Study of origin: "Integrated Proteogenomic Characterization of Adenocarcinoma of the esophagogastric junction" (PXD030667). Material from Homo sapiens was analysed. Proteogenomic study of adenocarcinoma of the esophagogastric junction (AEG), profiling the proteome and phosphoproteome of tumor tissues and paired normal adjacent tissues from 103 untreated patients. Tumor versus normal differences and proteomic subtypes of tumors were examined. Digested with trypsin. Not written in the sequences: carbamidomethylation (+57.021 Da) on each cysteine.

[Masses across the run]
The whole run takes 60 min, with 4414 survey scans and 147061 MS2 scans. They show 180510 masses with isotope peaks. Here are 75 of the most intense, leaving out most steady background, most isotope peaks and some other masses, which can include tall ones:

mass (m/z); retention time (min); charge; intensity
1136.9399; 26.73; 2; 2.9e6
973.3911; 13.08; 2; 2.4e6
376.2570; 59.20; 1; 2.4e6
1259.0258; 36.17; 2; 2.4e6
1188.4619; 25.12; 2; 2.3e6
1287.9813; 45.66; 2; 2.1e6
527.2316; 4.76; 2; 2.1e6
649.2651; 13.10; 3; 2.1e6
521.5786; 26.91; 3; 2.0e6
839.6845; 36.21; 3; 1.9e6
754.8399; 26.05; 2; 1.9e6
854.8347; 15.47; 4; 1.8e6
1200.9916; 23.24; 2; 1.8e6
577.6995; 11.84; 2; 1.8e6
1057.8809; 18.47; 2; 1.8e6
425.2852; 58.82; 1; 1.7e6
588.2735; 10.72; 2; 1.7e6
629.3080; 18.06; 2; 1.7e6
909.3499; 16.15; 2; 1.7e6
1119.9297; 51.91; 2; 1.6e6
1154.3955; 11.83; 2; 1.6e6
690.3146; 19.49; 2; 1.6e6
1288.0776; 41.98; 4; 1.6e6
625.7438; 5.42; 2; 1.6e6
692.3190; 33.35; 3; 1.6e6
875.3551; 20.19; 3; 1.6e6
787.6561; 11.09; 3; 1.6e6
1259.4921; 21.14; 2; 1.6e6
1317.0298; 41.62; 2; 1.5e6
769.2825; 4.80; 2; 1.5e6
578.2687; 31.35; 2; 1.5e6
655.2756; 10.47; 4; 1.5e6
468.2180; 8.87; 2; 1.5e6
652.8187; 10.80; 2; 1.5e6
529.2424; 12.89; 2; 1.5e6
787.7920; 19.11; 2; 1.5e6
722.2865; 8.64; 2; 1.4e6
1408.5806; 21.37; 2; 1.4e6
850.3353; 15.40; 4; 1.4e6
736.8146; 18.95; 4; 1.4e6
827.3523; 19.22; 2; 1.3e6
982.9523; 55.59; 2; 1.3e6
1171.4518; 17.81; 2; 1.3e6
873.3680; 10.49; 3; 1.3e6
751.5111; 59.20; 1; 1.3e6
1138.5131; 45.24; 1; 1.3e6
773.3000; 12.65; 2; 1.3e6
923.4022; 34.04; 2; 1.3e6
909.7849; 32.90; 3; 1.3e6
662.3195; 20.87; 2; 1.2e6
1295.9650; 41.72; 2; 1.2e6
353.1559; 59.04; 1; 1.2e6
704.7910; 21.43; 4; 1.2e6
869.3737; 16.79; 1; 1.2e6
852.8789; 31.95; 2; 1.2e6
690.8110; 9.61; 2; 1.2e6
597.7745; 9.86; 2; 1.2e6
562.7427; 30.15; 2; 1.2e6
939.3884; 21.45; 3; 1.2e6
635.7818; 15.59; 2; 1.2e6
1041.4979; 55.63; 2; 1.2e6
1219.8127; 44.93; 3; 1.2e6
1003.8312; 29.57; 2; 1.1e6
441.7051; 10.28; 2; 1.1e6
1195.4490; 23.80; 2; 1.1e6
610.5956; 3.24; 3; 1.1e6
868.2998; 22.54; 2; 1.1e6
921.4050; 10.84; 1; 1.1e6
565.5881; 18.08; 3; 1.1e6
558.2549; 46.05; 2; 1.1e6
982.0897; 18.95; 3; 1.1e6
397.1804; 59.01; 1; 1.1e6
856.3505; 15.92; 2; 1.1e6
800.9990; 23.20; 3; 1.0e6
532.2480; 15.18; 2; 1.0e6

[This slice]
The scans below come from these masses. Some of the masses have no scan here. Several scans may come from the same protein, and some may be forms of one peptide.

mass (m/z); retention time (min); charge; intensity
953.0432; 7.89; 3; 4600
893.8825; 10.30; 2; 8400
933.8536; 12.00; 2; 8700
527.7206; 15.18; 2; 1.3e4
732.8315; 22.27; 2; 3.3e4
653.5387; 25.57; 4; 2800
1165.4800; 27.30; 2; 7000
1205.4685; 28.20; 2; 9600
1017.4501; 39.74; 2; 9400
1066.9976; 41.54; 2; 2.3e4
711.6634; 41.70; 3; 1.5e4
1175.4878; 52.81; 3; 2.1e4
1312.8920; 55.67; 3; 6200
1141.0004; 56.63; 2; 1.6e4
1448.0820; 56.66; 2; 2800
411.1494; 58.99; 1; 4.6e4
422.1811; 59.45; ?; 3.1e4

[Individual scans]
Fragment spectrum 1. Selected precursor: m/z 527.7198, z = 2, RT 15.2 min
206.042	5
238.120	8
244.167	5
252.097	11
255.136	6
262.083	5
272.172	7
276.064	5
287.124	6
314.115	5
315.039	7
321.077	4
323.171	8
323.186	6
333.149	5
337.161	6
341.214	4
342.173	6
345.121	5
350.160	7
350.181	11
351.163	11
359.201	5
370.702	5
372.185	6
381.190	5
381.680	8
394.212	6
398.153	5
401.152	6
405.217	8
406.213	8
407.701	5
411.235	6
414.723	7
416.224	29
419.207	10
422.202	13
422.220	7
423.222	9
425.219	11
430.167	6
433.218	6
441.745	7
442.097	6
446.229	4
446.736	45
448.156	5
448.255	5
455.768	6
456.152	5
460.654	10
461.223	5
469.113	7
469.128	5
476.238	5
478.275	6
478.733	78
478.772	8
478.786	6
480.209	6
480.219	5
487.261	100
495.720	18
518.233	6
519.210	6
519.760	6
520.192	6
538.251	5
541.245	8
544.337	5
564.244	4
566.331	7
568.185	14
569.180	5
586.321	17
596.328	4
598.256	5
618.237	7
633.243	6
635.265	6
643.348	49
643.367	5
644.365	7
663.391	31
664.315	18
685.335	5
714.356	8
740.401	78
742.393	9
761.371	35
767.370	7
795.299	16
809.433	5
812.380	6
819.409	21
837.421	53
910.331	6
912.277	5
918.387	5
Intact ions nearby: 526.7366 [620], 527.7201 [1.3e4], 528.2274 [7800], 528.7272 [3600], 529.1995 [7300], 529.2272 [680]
Explained peaks: y2 +PR = 272.172 | y3 +S = 359.201 | y4 +G = 416.224 | y5 +A = 487.261 | y6 +V = 586.321 | y7 +G = 643.348 | y8 +P = 740.401 | y8 2+ = 370.702 | b2 +M[Oxidation]S[Phospho] = 315.039 | b4 +PG = 469.113 | b5 +V = 568.185 | y3-NH3 = 342.173 | y9-H3PO4 = 809.433 | y9-H3PO4 2+ = 405.217 | b3-H3PO4 = 314.115 | b6-H3PO4 = 541.245 | b7-H3PO4 = 598.256 | precursor-H3PO4 2+ = 478.733 | precursor-CH4SO 2+ = 495.720 | precursor-NH3 2+ = 519.210
Best hit: M[Oxidation]S[Phospho]PGVAGSPR (confidence 99%)

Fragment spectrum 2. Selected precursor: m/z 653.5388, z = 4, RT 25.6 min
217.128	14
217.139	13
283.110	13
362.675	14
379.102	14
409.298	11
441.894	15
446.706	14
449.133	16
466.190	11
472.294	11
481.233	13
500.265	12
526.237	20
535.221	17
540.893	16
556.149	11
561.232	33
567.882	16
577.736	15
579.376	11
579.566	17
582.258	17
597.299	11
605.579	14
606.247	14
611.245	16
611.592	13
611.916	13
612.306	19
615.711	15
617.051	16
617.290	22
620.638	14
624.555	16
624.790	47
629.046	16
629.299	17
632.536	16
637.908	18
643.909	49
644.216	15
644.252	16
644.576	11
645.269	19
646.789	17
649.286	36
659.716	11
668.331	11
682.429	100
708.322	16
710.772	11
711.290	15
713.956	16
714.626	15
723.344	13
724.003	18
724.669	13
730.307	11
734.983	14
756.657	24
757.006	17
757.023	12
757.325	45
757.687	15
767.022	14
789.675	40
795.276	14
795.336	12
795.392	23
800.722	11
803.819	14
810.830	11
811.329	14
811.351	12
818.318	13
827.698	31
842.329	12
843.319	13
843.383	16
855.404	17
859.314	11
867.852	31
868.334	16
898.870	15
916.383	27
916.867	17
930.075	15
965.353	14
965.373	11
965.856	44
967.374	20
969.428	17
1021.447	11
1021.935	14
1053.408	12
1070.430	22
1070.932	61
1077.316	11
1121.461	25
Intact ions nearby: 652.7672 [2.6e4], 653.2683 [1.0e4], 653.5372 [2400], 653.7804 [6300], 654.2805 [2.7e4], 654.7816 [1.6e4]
Explained peaks: y5 = 612.306 | y8 +DNQ = 969.428 | y10 2+ +GH = 582.258 | y11 2+ +E = 646.789 | y14 2+ +S[Phospho]EE = 859.314 | y16 2+ +PD = 965.373 | y16 3+ = 643.909 | y18 2+ +PL = 1070.430 | y18 3+ = 713.956 | y19 3+ +K = 756.657 | y20 3+ +V = 789.675 | b4 = 472.294 | b6 +PL = 682.429 | y6-NH3 = 723.344 | y15-H3PO4 2+ = 867.852 | y16-H3PO4 2+ = 916.383 | y18-H3PO4 2+ = 1021.447 | a2 = 217.139 | precursor-H3PO4 4+ = 629.046 | precursor-NH3 4+ = 649.286 | precursor-H3PO4 4+ iso1 = 629.299
Best hit: MLVKPLPDS[Phospho]EEEGHDNQEAHQK (confidence 90%)

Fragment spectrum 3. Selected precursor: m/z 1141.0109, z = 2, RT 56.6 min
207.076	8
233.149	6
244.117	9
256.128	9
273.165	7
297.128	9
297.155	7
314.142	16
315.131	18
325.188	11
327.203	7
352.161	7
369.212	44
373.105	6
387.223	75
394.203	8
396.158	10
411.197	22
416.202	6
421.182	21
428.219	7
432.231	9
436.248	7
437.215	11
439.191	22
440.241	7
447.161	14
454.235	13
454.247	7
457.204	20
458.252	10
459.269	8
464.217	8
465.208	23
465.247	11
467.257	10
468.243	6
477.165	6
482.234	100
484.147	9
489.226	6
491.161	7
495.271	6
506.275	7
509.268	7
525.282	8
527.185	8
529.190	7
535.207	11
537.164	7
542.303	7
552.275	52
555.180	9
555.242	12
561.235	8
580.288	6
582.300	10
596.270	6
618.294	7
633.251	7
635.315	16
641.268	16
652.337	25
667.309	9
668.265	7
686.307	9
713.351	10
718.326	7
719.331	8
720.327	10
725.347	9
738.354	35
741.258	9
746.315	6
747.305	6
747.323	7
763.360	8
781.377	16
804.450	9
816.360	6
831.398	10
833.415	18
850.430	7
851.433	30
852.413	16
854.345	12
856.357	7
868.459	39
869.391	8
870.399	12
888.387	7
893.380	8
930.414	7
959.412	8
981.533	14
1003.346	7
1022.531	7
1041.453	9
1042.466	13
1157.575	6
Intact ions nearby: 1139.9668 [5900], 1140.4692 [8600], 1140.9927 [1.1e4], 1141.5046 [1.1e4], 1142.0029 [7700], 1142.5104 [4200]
Explained peaks: y2 +TL = 233.149 | y4 +PG = 387.223 | y5 +A = 458.252 | y9 = 868.459 | y10 +L = 981.533 | b5 = 484.147 | b6 +A = 555.180 | b7 +L = 668.265 | b8 +W = 854.345 | y4-H2O = 369.212 | y9-H2O = 850.430 | y9-NH3 = 851.433 | b4-H3PO4 = 315.131 | b6-H3PO4 = 457.204 | b6-H2O = 537.164 | a6 = 527.185 | int. PGT = 256.128 | int. PAQ = 297.155 | int. AAAL = 327.203 | int. PAQN = 411.197 | int. PAQNA = 482.234
Best hit: S[Phospho]SSAAALWMEEGLPAQNAPGTL (confidence 35%); else SSS[Phospho]AAALWMEEGLPAQNAPGTL (confidence 35%); else SS[Phospho]SAAALWMEEGLPAQNAPGTL (confidence 15%)

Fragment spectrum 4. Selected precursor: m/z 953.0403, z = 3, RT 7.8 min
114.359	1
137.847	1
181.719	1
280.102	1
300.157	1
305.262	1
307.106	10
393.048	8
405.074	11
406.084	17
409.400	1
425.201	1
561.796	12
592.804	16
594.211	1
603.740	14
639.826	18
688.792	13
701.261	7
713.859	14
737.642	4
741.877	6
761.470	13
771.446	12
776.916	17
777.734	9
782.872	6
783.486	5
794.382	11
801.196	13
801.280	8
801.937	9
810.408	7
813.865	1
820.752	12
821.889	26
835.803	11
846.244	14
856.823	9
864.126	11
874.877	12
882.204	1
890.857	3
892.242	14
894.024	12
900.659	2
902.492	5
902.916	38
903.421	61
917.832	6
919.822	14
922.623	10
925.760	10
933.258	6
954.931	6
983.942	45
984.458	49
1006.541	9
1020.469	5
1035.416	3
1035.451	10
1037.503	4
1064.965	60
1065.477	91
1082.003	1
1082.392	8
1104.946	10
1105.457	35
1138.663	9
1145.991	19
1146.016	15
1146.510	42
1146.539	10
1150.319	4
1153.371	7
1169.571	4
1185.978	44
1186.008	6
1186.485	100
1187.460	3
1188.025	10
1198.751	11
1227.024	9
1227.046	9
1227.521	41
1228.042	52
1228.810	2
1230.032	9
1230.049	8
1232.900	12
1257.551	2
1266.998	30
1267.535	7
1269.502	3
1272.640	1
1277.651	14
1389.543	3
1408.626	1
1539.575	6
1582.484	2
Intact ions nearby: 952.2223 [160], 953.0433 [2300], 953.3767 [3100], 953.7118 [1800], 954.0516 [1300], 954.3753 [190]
Explained peaks: -
Best hit: unidentified

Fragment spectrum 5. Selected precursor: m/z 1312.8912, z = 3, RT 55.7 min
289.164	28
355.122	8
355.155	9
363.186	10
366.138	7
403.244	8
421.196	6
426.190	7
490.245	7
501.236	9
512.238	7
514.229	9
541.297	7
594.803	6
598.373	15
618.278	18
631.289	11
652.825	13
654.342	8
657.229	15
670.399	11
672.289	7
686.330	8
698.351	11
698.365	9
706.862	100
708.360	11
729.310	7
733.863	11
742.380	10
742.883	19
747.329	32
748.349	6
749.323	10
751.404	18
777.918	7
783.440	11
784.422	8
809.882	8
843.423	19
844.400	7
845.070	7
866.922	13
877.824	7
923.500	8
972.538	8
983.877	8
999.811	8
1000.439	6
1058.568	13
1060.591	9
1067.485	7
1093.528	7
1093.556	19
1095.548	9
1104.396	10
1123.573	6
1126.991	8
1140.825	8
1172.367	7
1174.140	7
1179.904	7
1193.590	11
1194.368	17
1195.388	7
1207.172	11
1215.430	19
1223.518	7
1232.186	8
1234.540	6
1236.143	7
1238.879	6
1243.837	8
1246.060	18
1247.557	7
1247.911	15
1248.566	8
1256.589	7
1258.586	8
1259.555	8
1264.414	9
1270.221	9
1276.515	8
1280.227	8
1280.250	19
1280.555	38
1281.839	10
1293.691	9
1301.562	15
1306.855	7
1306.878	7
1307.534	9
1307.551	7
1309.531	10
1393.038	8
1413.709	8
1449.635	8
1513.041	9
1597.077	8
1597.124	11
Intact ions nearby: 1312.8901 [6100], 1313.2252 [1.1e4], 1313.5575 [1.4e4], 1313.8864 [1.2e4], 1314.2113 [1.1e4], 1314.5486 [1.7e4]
Explained peaks: y3 +ESK = 363.186 | y6 +PPP = 654.342 | y7 +P = 751.404 | y11 2+ = 594.803 | y15 2+ = 809.882 | y32 3+ = 1207.172 | precursor-H3PO4 3+ = 1280.227 | precursor-H2O 3+ = 1306.878
Best hit: M[Oxidation]LGT[Phospho]PEEAES[Phospho]SEDEAGPWILLSDDKGDHPPPPESK (confidence 30%); else M[Oxidation]LGT[Phospho]PEEAESS[Phospho]EDEAGPWILLSDDKGDHPPPPESK (confidence 20%); else M[Oxidation]LGTPEEAES[Phospho]S[Phospho]EDEAGPWILLSDDKGDHPPPPESK (confidence 5%)

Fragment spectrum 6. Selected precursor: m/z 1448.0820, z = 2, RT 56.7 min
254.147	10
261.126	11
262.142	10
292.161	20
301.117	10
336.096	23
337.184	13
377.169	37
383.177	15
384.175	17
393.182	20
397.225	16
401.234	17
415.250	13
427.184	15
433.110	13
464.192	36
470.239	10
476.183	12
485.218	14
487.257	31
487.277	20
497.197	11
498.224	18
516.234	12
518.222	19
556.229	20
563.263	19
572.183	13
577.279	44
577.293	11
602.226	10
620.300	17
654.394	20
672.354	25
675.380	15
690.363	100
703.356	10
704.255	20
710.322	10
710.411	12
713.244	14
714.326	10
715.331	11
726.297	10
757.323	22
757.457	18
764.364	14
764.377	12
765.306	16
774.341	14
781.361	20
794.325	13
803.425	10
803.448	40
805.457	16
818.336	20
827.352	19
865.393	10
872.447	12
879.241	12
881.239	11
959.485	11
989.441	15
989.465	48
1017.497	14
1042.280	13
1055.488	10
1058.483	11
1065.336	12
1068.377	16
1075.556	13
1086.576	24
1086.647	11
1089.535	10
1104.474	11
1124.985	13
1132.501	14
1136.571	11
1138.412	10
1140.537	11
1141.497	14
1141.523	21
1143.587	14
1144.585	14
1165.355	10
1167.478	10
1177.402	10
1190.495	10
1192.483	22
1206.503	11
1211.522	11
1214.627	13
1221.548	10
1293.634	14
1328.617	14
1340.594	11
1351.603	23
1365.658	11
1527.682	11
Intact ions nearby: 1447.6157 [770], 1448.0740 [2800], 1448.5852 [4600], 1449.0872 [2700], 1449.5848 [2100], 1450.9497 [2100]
Explained peaks: y2 +DK = 262.142 | y3 +D = 377.169 | y4 +S = 464.192 | y5 +L = 577.279 | y6 +L = 690.363 | y7 +I = 803.448 | y9 +PW = 1086.576 | y10 +G = 1143.587 | y11 +A = 1214.627 | y12 2+ +E = 672.354 | b2 +M[Oxidation]L = 261.126 | y21-NH3 2+ = 1190.495 | b3-CH4SO = 254.147 | b8-H3PO4 = 827.352 | int. GT[Phospho]P = 336.096 | y10 iso1 = 1144.585
Best hit: M[Oxidation]LGT[Phospho]PEEAES[Phospho]SEDEAGPWILLSDDK (confidence 35%); else M[Oxidation]LGTPEEAES[Phospho]S[Phospho]EDEAGPWILLSDDK (confidence 30%); else M[Oxidation]LGT[Phospho]PEEAESS[Phospho]EDEAGPWILLSDDK (confidence 30%)

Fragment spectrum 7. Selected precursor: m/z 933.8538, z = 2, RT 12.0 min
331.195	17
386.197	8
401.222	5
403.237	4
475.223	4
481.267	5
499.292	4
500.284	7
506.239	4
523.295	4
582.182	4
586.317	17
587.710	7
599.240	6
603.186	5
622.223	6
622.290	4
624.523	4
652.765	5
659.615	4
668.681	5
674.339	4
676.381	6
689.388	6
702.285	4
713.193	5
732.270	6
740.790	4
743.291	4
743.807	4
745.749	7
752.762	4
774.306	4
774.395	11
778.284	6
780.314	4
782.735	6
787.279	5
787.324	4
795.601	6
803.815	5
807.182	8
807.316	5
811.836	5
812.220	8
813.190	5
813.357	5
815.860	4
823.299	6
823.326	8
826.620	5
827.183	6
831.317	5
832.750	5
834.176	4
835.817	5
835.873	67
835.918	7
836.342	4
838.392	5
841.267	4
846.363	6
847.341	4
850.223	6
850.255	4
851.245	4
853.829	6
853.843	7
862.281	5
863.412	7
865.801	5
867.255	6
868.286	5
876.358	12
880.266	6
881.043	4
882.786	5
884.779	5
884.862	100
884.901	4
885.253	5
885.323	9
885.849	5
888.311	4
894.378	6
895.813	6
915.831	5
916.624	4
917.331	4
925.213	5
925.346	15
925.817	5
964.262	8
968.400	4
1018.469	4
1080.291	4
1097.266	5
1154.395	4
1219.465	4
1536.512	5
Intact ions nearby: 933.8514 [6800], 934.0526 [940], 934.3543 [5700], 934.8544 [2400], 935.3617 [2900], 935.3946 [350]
Explained peaks: y3 +PSK = 331.195 | y5 +PA = 499.292 | y6 +S = 586.317 | y8 +TS = 774.395 | y10 +DE = 1018.469 | b4 = 386.197 | b8 = 964.262 | b14 = 1536.512 | y5-H2O = 481.267 | b6-H3PO4 = 622.223 | precursor-H3PO4 2+ = 884.862 | precursor-NH3 2+ = 925.346
Best hit: GKAES[Phospho]S[Phospho]EDETSSPAPSK (confidence 99%)

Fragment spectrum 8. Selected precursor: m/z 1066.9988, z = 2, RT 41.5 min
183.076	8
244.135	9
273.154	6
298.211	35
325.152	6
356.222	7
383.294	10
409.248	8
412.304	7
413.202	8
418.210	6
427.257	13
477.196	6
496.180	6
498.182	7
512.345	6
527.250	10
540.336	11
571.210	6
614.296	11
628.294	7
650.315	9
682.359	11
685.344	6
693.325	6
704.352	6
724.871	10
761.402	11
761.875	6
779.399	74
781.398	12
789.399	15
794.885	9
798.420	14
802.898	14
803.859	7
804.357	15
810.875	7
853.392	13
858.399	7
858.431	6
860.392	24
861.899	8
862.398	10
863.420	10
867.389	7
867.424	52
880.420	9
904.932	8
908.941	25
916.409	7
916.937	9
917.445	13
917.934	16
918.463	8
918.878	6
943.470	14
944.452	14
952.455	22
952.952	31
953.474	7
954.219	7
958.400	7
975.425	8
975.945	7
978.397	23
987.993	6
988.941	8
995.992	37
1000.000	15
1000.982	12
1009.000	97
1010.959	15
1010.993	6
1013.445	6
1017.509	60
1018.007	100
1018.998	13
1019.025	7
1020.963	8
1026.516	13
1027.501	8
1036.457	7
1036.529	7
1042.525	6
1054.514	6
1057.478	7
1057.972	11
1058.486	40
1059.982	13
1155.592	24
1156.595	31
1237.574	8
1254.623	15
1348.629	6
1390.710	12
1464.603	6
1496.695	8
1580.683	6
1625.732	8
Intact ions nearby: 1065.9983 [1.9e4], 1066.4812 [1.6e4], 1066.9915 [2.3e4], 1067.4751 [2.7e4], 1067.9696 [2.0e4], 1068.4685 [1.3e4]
Explained peaks: y8 = 978.397 | y12 = 1464.603 | b3 +IAL = 298.211 | b5 +LE = 540.336 | b7 +EE = 798.420 | b10 +NSR = 1155.592 | b14 2+ = 802.898 | b15 2+ +E = 867.424 | y11-H3PO4 = 1237.574 | b16-H3PO4 2+ = 908.941 | b17-H3PO4 2+ = 952.455 | a5 = 512.345 | precursor-H3PO4 2+ = 1018.007 | precursor-NH3 2+ = 1058.486 | b17-H3PO4 2+ iso1 = 952.952 | b10 iso1 = 1156.595
Best hit: IALLEEENSRPHTNET[Phospho]SL (confidence 70%); else IALLEEENSRPHTNETS[Phospho]L (confidence 30%)

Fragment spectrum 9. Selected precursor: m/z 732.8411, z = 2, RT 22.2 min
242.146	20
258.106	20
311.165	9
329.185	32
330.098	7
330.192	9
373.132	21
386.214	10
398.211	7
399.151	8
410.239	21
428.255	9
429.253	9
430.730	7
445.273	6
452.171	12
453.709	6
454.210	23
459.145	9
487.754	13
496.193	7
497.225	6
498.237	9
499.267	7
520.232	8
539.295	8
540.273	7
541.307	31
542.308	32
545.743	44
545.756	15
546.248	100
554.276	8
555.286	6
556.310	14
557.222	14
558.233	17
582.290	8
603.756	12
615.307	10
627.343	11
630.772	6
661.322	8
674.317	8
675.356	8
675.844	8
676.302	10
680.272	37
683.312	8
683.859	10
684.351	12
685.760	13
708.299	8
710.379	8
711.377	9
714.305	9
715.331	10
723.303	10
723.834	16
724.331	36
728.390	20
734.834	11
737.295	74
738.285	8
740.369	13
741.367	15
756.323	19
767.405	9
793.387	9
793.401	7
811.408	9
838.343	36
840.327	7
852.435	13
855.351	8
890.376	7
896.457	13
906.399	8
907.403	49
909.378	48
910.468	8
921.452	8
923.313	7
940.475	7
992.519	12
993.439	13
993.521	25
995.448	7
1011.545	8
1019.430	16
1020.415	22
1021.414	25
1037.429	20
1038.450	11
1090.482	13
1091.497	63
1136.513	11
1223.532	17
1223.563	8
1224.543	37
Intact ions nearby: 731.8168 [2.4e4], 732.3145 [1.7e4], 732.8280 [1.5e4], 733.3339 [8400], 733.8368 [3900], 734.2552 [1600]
Explained peaks: y4 = 496.193 | y6 +PS = 680.272 | y7 +G = 737.295 | y8 +T = 838.343 | y9 +A = 909.378 | y10 +Q = 1037.429 | y12 +SV = 1223.532 | y13 2+ +Q = 676.302 | b2 +LQ = 242.146 | b3 +S = 329.185 | b4 +V = 428.255 | b5 +Q = 556.310 | b6 +A = 627.343 | b7 +T = 728.390 | b11 = 1136.513 | y4-H3PO4 = 398.211 | y6-H3PO4 = 582.290 | y8-H3PO4 = 740.369 | y9-H3PO4 = 811.408 | y10-H2O = 1019.430 | y10-NH3 = 1020.415 | y12-NH3 2+ = 603.756 | b3-H2O = 311.165 | b4-H2O = 410.239 | b7-H2O = 710.379 | b7-NH3 = 711.377 | b8-H2O = 767.405 | precursor-H3PO4 2+ = 683.859 | precursor-H2O 2+ = 723.834 | precursor-NH3 2+ = 724.331 | y10-NH3 iso1 = 1021.414
Best hit: LQSVQATGPSS[Phospho]PGR (confidence 98%)

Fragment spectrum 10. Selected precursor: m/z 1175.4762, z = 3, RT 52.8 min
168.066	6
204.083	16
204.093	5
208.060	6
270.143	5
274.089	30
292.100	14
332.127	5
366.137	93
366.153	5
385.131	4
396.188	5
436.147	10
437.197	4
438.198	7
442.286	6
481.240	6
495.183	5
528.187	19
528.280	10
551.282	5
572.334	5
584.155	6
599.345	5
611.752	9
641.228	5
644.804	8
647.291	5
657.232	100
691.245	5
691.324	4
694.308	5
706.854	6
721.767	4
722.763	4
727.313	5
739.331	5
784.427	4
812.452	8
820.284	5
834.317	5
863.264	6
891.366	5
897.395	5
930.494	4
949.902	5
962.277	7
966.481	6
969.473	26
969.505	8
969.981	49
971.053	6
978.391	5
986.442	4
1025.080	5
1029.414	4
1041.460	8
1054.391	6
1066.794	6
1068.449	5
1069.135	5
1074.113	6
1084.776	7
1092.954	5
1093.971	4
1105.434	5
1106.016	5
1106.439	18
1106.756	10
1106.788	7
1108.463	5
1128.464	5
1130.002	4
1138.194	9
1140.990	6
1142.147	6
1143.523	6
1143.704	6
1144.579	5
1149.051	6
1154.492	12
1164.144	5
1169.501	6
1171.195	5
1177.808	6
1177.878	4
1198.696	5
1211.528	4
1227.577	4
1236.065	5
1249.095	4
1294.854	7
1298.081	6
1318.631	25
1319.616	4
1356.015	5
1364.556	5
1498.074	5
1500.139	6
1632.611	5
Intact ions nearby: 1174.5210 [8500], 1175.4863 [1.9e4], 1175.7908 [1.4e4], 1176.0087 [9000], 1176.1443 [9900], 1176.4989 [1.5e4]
Explained peaks: -
Best hit: not identified

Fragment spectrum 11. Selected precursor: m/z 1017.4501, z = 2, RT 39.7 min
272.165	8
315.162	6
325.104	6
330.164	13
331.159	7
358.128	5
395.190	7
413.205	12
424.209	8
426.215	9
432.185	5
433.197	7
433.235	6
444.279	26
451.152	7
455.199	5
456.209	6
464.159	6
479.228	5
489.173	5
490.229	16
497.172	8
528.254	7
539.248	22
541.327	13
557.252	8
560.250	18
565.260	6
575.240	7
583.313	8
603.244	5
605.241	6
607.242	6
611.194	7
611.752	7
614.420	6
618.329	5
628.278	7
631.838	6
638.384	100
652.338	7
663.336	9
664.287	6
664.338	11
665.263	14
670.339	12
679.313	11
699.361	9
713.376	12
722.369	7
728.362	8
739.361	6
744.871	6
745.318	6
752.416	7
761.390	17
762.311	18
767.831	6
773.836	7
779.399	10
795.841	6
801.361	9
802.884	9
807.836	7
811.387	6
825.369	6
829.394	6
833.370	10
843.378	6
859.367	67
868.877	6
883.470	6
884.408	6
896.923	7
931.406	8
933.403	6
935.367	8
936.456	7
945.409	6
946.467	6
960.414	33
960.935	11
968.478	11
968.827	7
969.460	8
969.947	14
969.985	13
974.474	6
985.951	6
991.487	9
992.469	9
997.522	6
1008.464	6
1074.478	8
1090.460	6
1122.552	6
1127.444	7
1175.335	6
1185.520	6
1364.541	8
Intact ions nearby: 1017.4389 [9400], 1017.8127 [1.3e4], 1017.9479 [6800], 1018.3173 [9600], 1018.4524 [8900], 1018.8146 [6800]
Explained peaks: y4 = 444.279 | y5 +P = 541.327 | y6 +P = 638.384 | y7 +N = 752.416 | y8 +M = 883.470 | y9 +N = 997.522 | b4 = 432.185 | b5 +Q = 560.250 | y12-H3PO4 2+ = 631.838 | precursor-H3PO4 2+ = 968.478 | precursor-H2O 2+ = 1008.464
Best hit: M[Oxidation]GNLQNS[Phospho]PVNMNPPPLSK (confidence 99%)

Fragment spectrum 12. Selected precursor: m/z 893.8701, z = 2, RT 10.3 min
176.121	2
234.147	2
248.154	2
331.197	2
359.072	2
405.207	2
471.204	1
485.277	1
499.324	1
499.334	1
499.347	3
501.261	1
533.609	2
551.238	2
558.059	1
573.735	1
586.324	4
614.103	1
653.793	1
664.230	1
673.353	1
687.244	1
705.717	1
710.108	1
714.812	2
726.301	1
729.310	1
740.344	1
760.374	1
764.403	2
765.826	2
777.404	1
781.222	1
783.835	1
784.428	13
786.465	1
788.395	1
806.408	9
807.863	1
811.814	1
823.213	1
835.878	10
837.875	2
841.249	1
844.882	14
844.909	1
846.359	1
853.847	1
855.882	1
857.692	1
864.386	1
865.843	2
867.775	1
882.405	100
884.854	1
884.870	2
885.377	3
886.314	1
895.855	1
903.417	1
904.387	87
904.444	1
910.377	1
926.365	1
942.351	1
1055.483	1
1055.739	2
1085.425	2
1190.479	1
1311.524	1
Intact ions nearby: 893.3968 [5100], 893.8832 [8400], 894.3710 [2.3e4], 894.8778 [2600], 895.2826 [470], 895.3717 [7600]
Explained peaks: y2 +SK = 234.147 | y3 +P = 331.197 | y6 +SPA = 586.324 | y7 +S = 673.353 | b12-H3PO4 = 1190.479 | b16-H2O 2+ = 811.814 | precursor-H3PO4 2+ = 844.882 | precursor-H2O 2+ = 884.870 | precursor-H2O 2+ iso1 = 885.377
Best hit: GKAES[Phospho]SEDETSSPAPSK (confidence 30%); else GKAESSEDET[Phospho]SSPAPSK (confidence 25%); else GKAESS[Phospho]EDETSSPAPSK (confidence 25%)

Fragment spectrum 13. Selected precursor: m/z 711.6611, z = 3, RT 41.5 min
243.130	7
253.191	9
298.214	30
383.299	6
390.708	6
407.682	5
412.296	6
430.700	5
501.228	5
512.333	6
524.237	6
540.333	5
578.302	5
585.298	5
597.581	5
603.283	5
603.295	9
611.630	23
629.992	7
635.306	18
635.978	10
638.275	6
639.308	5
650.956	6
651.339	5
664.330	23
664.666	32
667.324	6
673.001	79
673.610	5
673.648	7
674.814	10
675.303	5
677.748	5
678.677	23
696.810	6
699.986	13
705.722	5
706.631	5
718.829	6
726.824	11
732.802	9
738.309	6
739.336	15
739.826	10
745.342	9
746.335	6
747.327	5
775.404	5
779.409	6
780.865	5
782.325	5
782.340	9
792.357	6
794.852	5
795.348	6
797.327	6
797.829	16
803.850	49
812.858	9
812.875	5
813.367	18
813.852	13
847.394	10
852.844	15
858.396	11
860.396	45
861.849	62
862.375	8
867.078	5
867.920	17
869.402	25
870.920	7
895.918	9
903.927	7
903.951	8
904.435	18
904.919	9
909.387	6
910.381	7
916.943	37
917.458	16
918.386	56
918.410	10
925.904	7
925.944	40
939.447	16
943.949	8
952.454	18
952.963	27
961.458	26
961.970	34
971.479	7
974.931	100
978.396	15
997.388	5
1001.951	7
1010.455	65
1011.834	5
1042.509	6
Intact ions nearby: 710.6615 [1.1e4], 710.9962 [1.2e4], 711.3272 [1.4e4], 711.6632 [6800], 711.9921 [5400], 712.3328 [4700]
Explained peaks: y8 = 978.396 | y12 2+ = 732.802 | y13 2+ +E = 797.327 | y14 2+ +E = 861.849 | y15 2+ +L = 918.386 | y16 2+ +L = 974.931 | y17 2+ +A = 1010.455 | b3 +IAL = 298.214 | b5 +LE = 540.333 | b10 2+ = 578.302 | y14-H3PO4 2+ = 812.858 | y14-H2O 2+ = 852.844 | y15-H3PO4 2+ = 869.402 | y15-H2O 2+ = 909.387 | y16-H3PO4 2+ = 925.944 | y17-H3PO4 2+ = 961.458 | y17-NH3 2+ = 1001.951 | b17-H3PO4 2+ = 952.454 | b17-H3PO4 2+ iso1 = 952.963
Best hit: IALLEEENSRPHTNETS[Phospho]L (confidence 50%); else IALLEEENSRPHTNET[Phospho]SL (confidence 25%); else IALLEEENSRPHT[Phospho]NETSL (confidence 10%)

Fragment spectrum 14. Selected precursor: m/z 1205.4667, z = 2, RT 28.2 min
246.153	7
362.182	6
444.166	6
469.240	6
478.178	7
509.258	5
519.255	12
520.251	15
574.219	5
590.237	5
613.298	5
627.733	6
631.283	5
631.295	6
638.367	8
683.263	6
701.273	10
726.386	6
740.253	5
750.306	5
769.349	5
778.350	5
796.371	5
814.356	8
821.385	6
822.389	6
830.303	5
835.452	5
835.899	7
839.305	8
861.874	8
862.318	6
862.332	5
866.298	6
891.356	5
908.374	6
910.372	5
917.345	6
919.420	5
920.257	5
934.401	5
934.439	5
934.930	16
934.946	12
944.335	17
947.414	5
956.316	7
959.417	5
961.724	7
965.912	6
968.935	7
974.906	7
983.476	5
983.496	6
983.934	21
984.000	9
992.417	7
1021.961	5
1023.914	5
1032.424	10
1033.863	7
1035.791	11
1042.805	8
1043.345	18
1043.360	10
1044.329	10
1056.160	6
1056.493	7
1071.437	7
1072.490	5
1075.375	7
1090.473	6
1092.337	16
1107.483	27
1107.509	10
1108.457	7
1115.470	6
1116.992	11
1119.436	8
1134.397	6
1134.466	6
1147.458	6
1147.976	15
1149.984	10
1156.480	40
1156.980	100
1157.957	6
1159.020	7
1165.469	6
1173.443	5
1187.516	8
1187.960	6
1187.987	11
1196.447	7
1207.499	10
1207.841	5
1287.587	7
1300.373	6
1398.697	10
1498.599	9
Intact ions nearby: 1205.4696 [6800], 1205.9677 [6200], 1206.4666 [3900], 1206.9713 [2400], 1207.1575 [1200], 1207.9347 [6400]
Explained peaks: y2 +AR = 246.153 | y5 +SAD = 519.255 | y8 +S[Phospho]EE = 944.335 | y17 2+ = 1032.424 | b5 = 444.166 | b7 +EQ = 701.273 | b8 +I = 814.356 | y13-H3PO4 = 1498.599 | y15-H2O 2+ = 910.372 | y17-NH3 2+ = 1023.914 | b7-H2O = 683.263 | precursor-H3PO4 2+ = 1156.480 | precursor-H2O 2+ = 1196.447 | precursor-H3PO4 2+ iso1 = 1156.980
Best hit: SSGDPEQIKEDS[Phospho]LS[Phospho]EESADAR (confidence 70%); else SSGDPEQIKEDS[Phospho]LSEES[Phospho]ADAR (confidence 15%)

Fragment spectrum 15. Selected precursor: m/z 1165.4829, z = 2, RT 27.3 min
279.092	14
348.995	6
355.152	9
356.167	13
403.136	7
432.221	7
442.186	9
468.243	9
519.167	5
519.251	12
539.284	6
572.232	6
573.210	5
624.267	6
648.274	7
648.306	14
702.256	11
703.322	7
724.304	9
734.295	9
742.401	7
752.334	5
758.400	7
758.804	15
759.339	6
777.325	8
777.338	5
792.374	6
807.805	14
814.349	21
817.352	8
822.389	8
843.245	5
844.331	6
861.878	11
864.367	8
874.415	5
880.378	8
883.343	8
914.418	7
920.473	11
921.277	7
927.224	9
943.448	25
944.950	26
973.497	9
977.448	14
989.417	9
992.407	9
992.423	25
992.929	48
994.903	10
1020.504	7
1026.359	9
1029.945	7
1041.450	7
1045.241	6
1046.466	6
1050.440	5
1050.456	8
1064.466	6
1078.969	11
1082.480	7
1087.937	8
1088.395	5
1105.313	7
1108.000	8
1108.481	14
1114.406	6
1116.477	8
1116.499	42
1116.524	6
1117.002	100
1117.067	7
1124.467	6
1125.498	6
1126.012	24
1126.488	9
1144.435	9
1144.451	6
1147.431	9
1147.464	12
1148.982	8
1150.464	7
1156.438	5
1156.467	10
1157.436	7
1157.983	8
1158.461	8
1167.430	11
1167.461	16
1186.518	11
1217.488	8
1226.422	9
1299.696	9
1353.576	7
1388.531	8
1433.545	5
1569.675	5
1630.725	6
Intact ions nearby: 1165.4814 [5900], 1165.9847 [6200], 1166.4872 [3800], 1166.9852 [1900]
Explained peaks: y4 = 432.221 | y5 +S = 519.251 | y6 +E = 648.306 | y7 +E = 777.338 | y8 +S = 864.367 | y9 +L = 977.448 | y10 +S[Phospho] = 1144.451 | y12 +ED = 1388.531 | y13 2+ +K = 758.804 | y17 2+ = 992.423 | b6 = 573.210 | b8 +QI = 814.349 | b11 +KED = 1186.518 | b14 2+ +S[Phospho]LS = 777.325 | y7-H2O = 759.339 | y10-H3PO4 = 1046.466 | y17-H3PO4 2+ = 943.448 | y18-NH3 2+ = 1041.450 | precursor-H3PO4 2+ = 1116.499 | precursor-H2O 2+ = 1156.467 | int. PEQI = 468.243 | y17 2+ iso1 = 992.929 | precursor-H3PO4 2+ iso1 = 1117.002
Best hit: SSGDPEQIKEDS[Phospho]LSEESADAR (confidence 99%)

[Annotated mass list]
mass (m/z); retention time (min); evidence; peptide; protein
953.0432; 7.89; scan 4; unknown; -
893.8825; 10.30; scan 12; GKAES[Phospho]SEDETSSPAPSK (site uncertain); RILP
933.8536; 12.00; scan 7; GKAES[Phospho]S[Phospho]EDETSSPAPSK; RILP
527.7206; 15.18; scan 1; M[Oxidation]S[Phospho]PGVAGSPR; NCOA2
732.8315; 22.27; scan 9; LQSVQATGPSS[Phospho]PGR; MCC
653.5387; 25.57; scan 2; MLVKPLPDS[Phospho]EEEGHDNQEAHQK; NCOA2
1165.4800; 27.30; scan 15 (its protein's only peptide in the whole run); SSGDPEQIKEDS[Phospho]LSEESADAR; RIOK2 (rests on one peptide)
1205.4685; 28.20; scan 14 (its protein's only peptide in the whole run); SSGDPEQIKEDS[Phospho]LS[Phospho]EESADAR (site uncertain); RIOK2 (rests on one peptide)
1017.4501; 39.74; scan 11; M[Oxidation]GNLQNS[Phospho]PVNMNPPPLSK; NCOA2
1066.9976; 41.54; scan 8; IALLEEENSRPHTNET[Phospho]SL (site uncertain); MCC
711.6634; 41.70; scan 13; IALLEEENSRPHTNETS[Phospho]L (site uncertain); MCC
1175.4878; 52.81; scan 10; unknown; -
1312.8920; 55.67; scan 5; M[Oxidation]LGT[Phospho]PEEAES[Phospho]SEDEAGPWILLSDDKGDHPPPPESK (only a guess); RILP, if the peptide is right
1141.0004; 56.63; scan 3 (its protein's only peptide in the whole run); S[Phospho]SSAAALWMEEGLPAQNAPGTL (site uncertain); ENTPD4 (rests on one peptide)
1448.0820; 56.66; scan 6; M[Oxidation]LGT[Phospho]PEEAES[Phospho]SEDEAGPWILLSDDK (site uncertain); RILP
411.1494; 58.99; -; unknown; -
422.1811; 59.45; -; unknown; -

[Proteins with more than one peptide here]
- Scans 1, 2 and 11: 3 peptides of Nuclear receptor coactivator 2 (NCOA2, Q15596). These scans cover residues 202-223, 492-501 and 559-576 of its 1464 residues.
- Scans 6, 7 and 12: 2 peptides of Rab-interacting lysosomal protein (RILP, Q96NA2). These scans cover residues 305-329 and 350-366 of its 401 residues. Scan 5 may belong here too.
- Scans 8, 9 and 13: 2 peptides of Colorectal mutant cancer protein (MCC, P23508). These scans cover residues 284-297 and 812-829 of its 829 residues.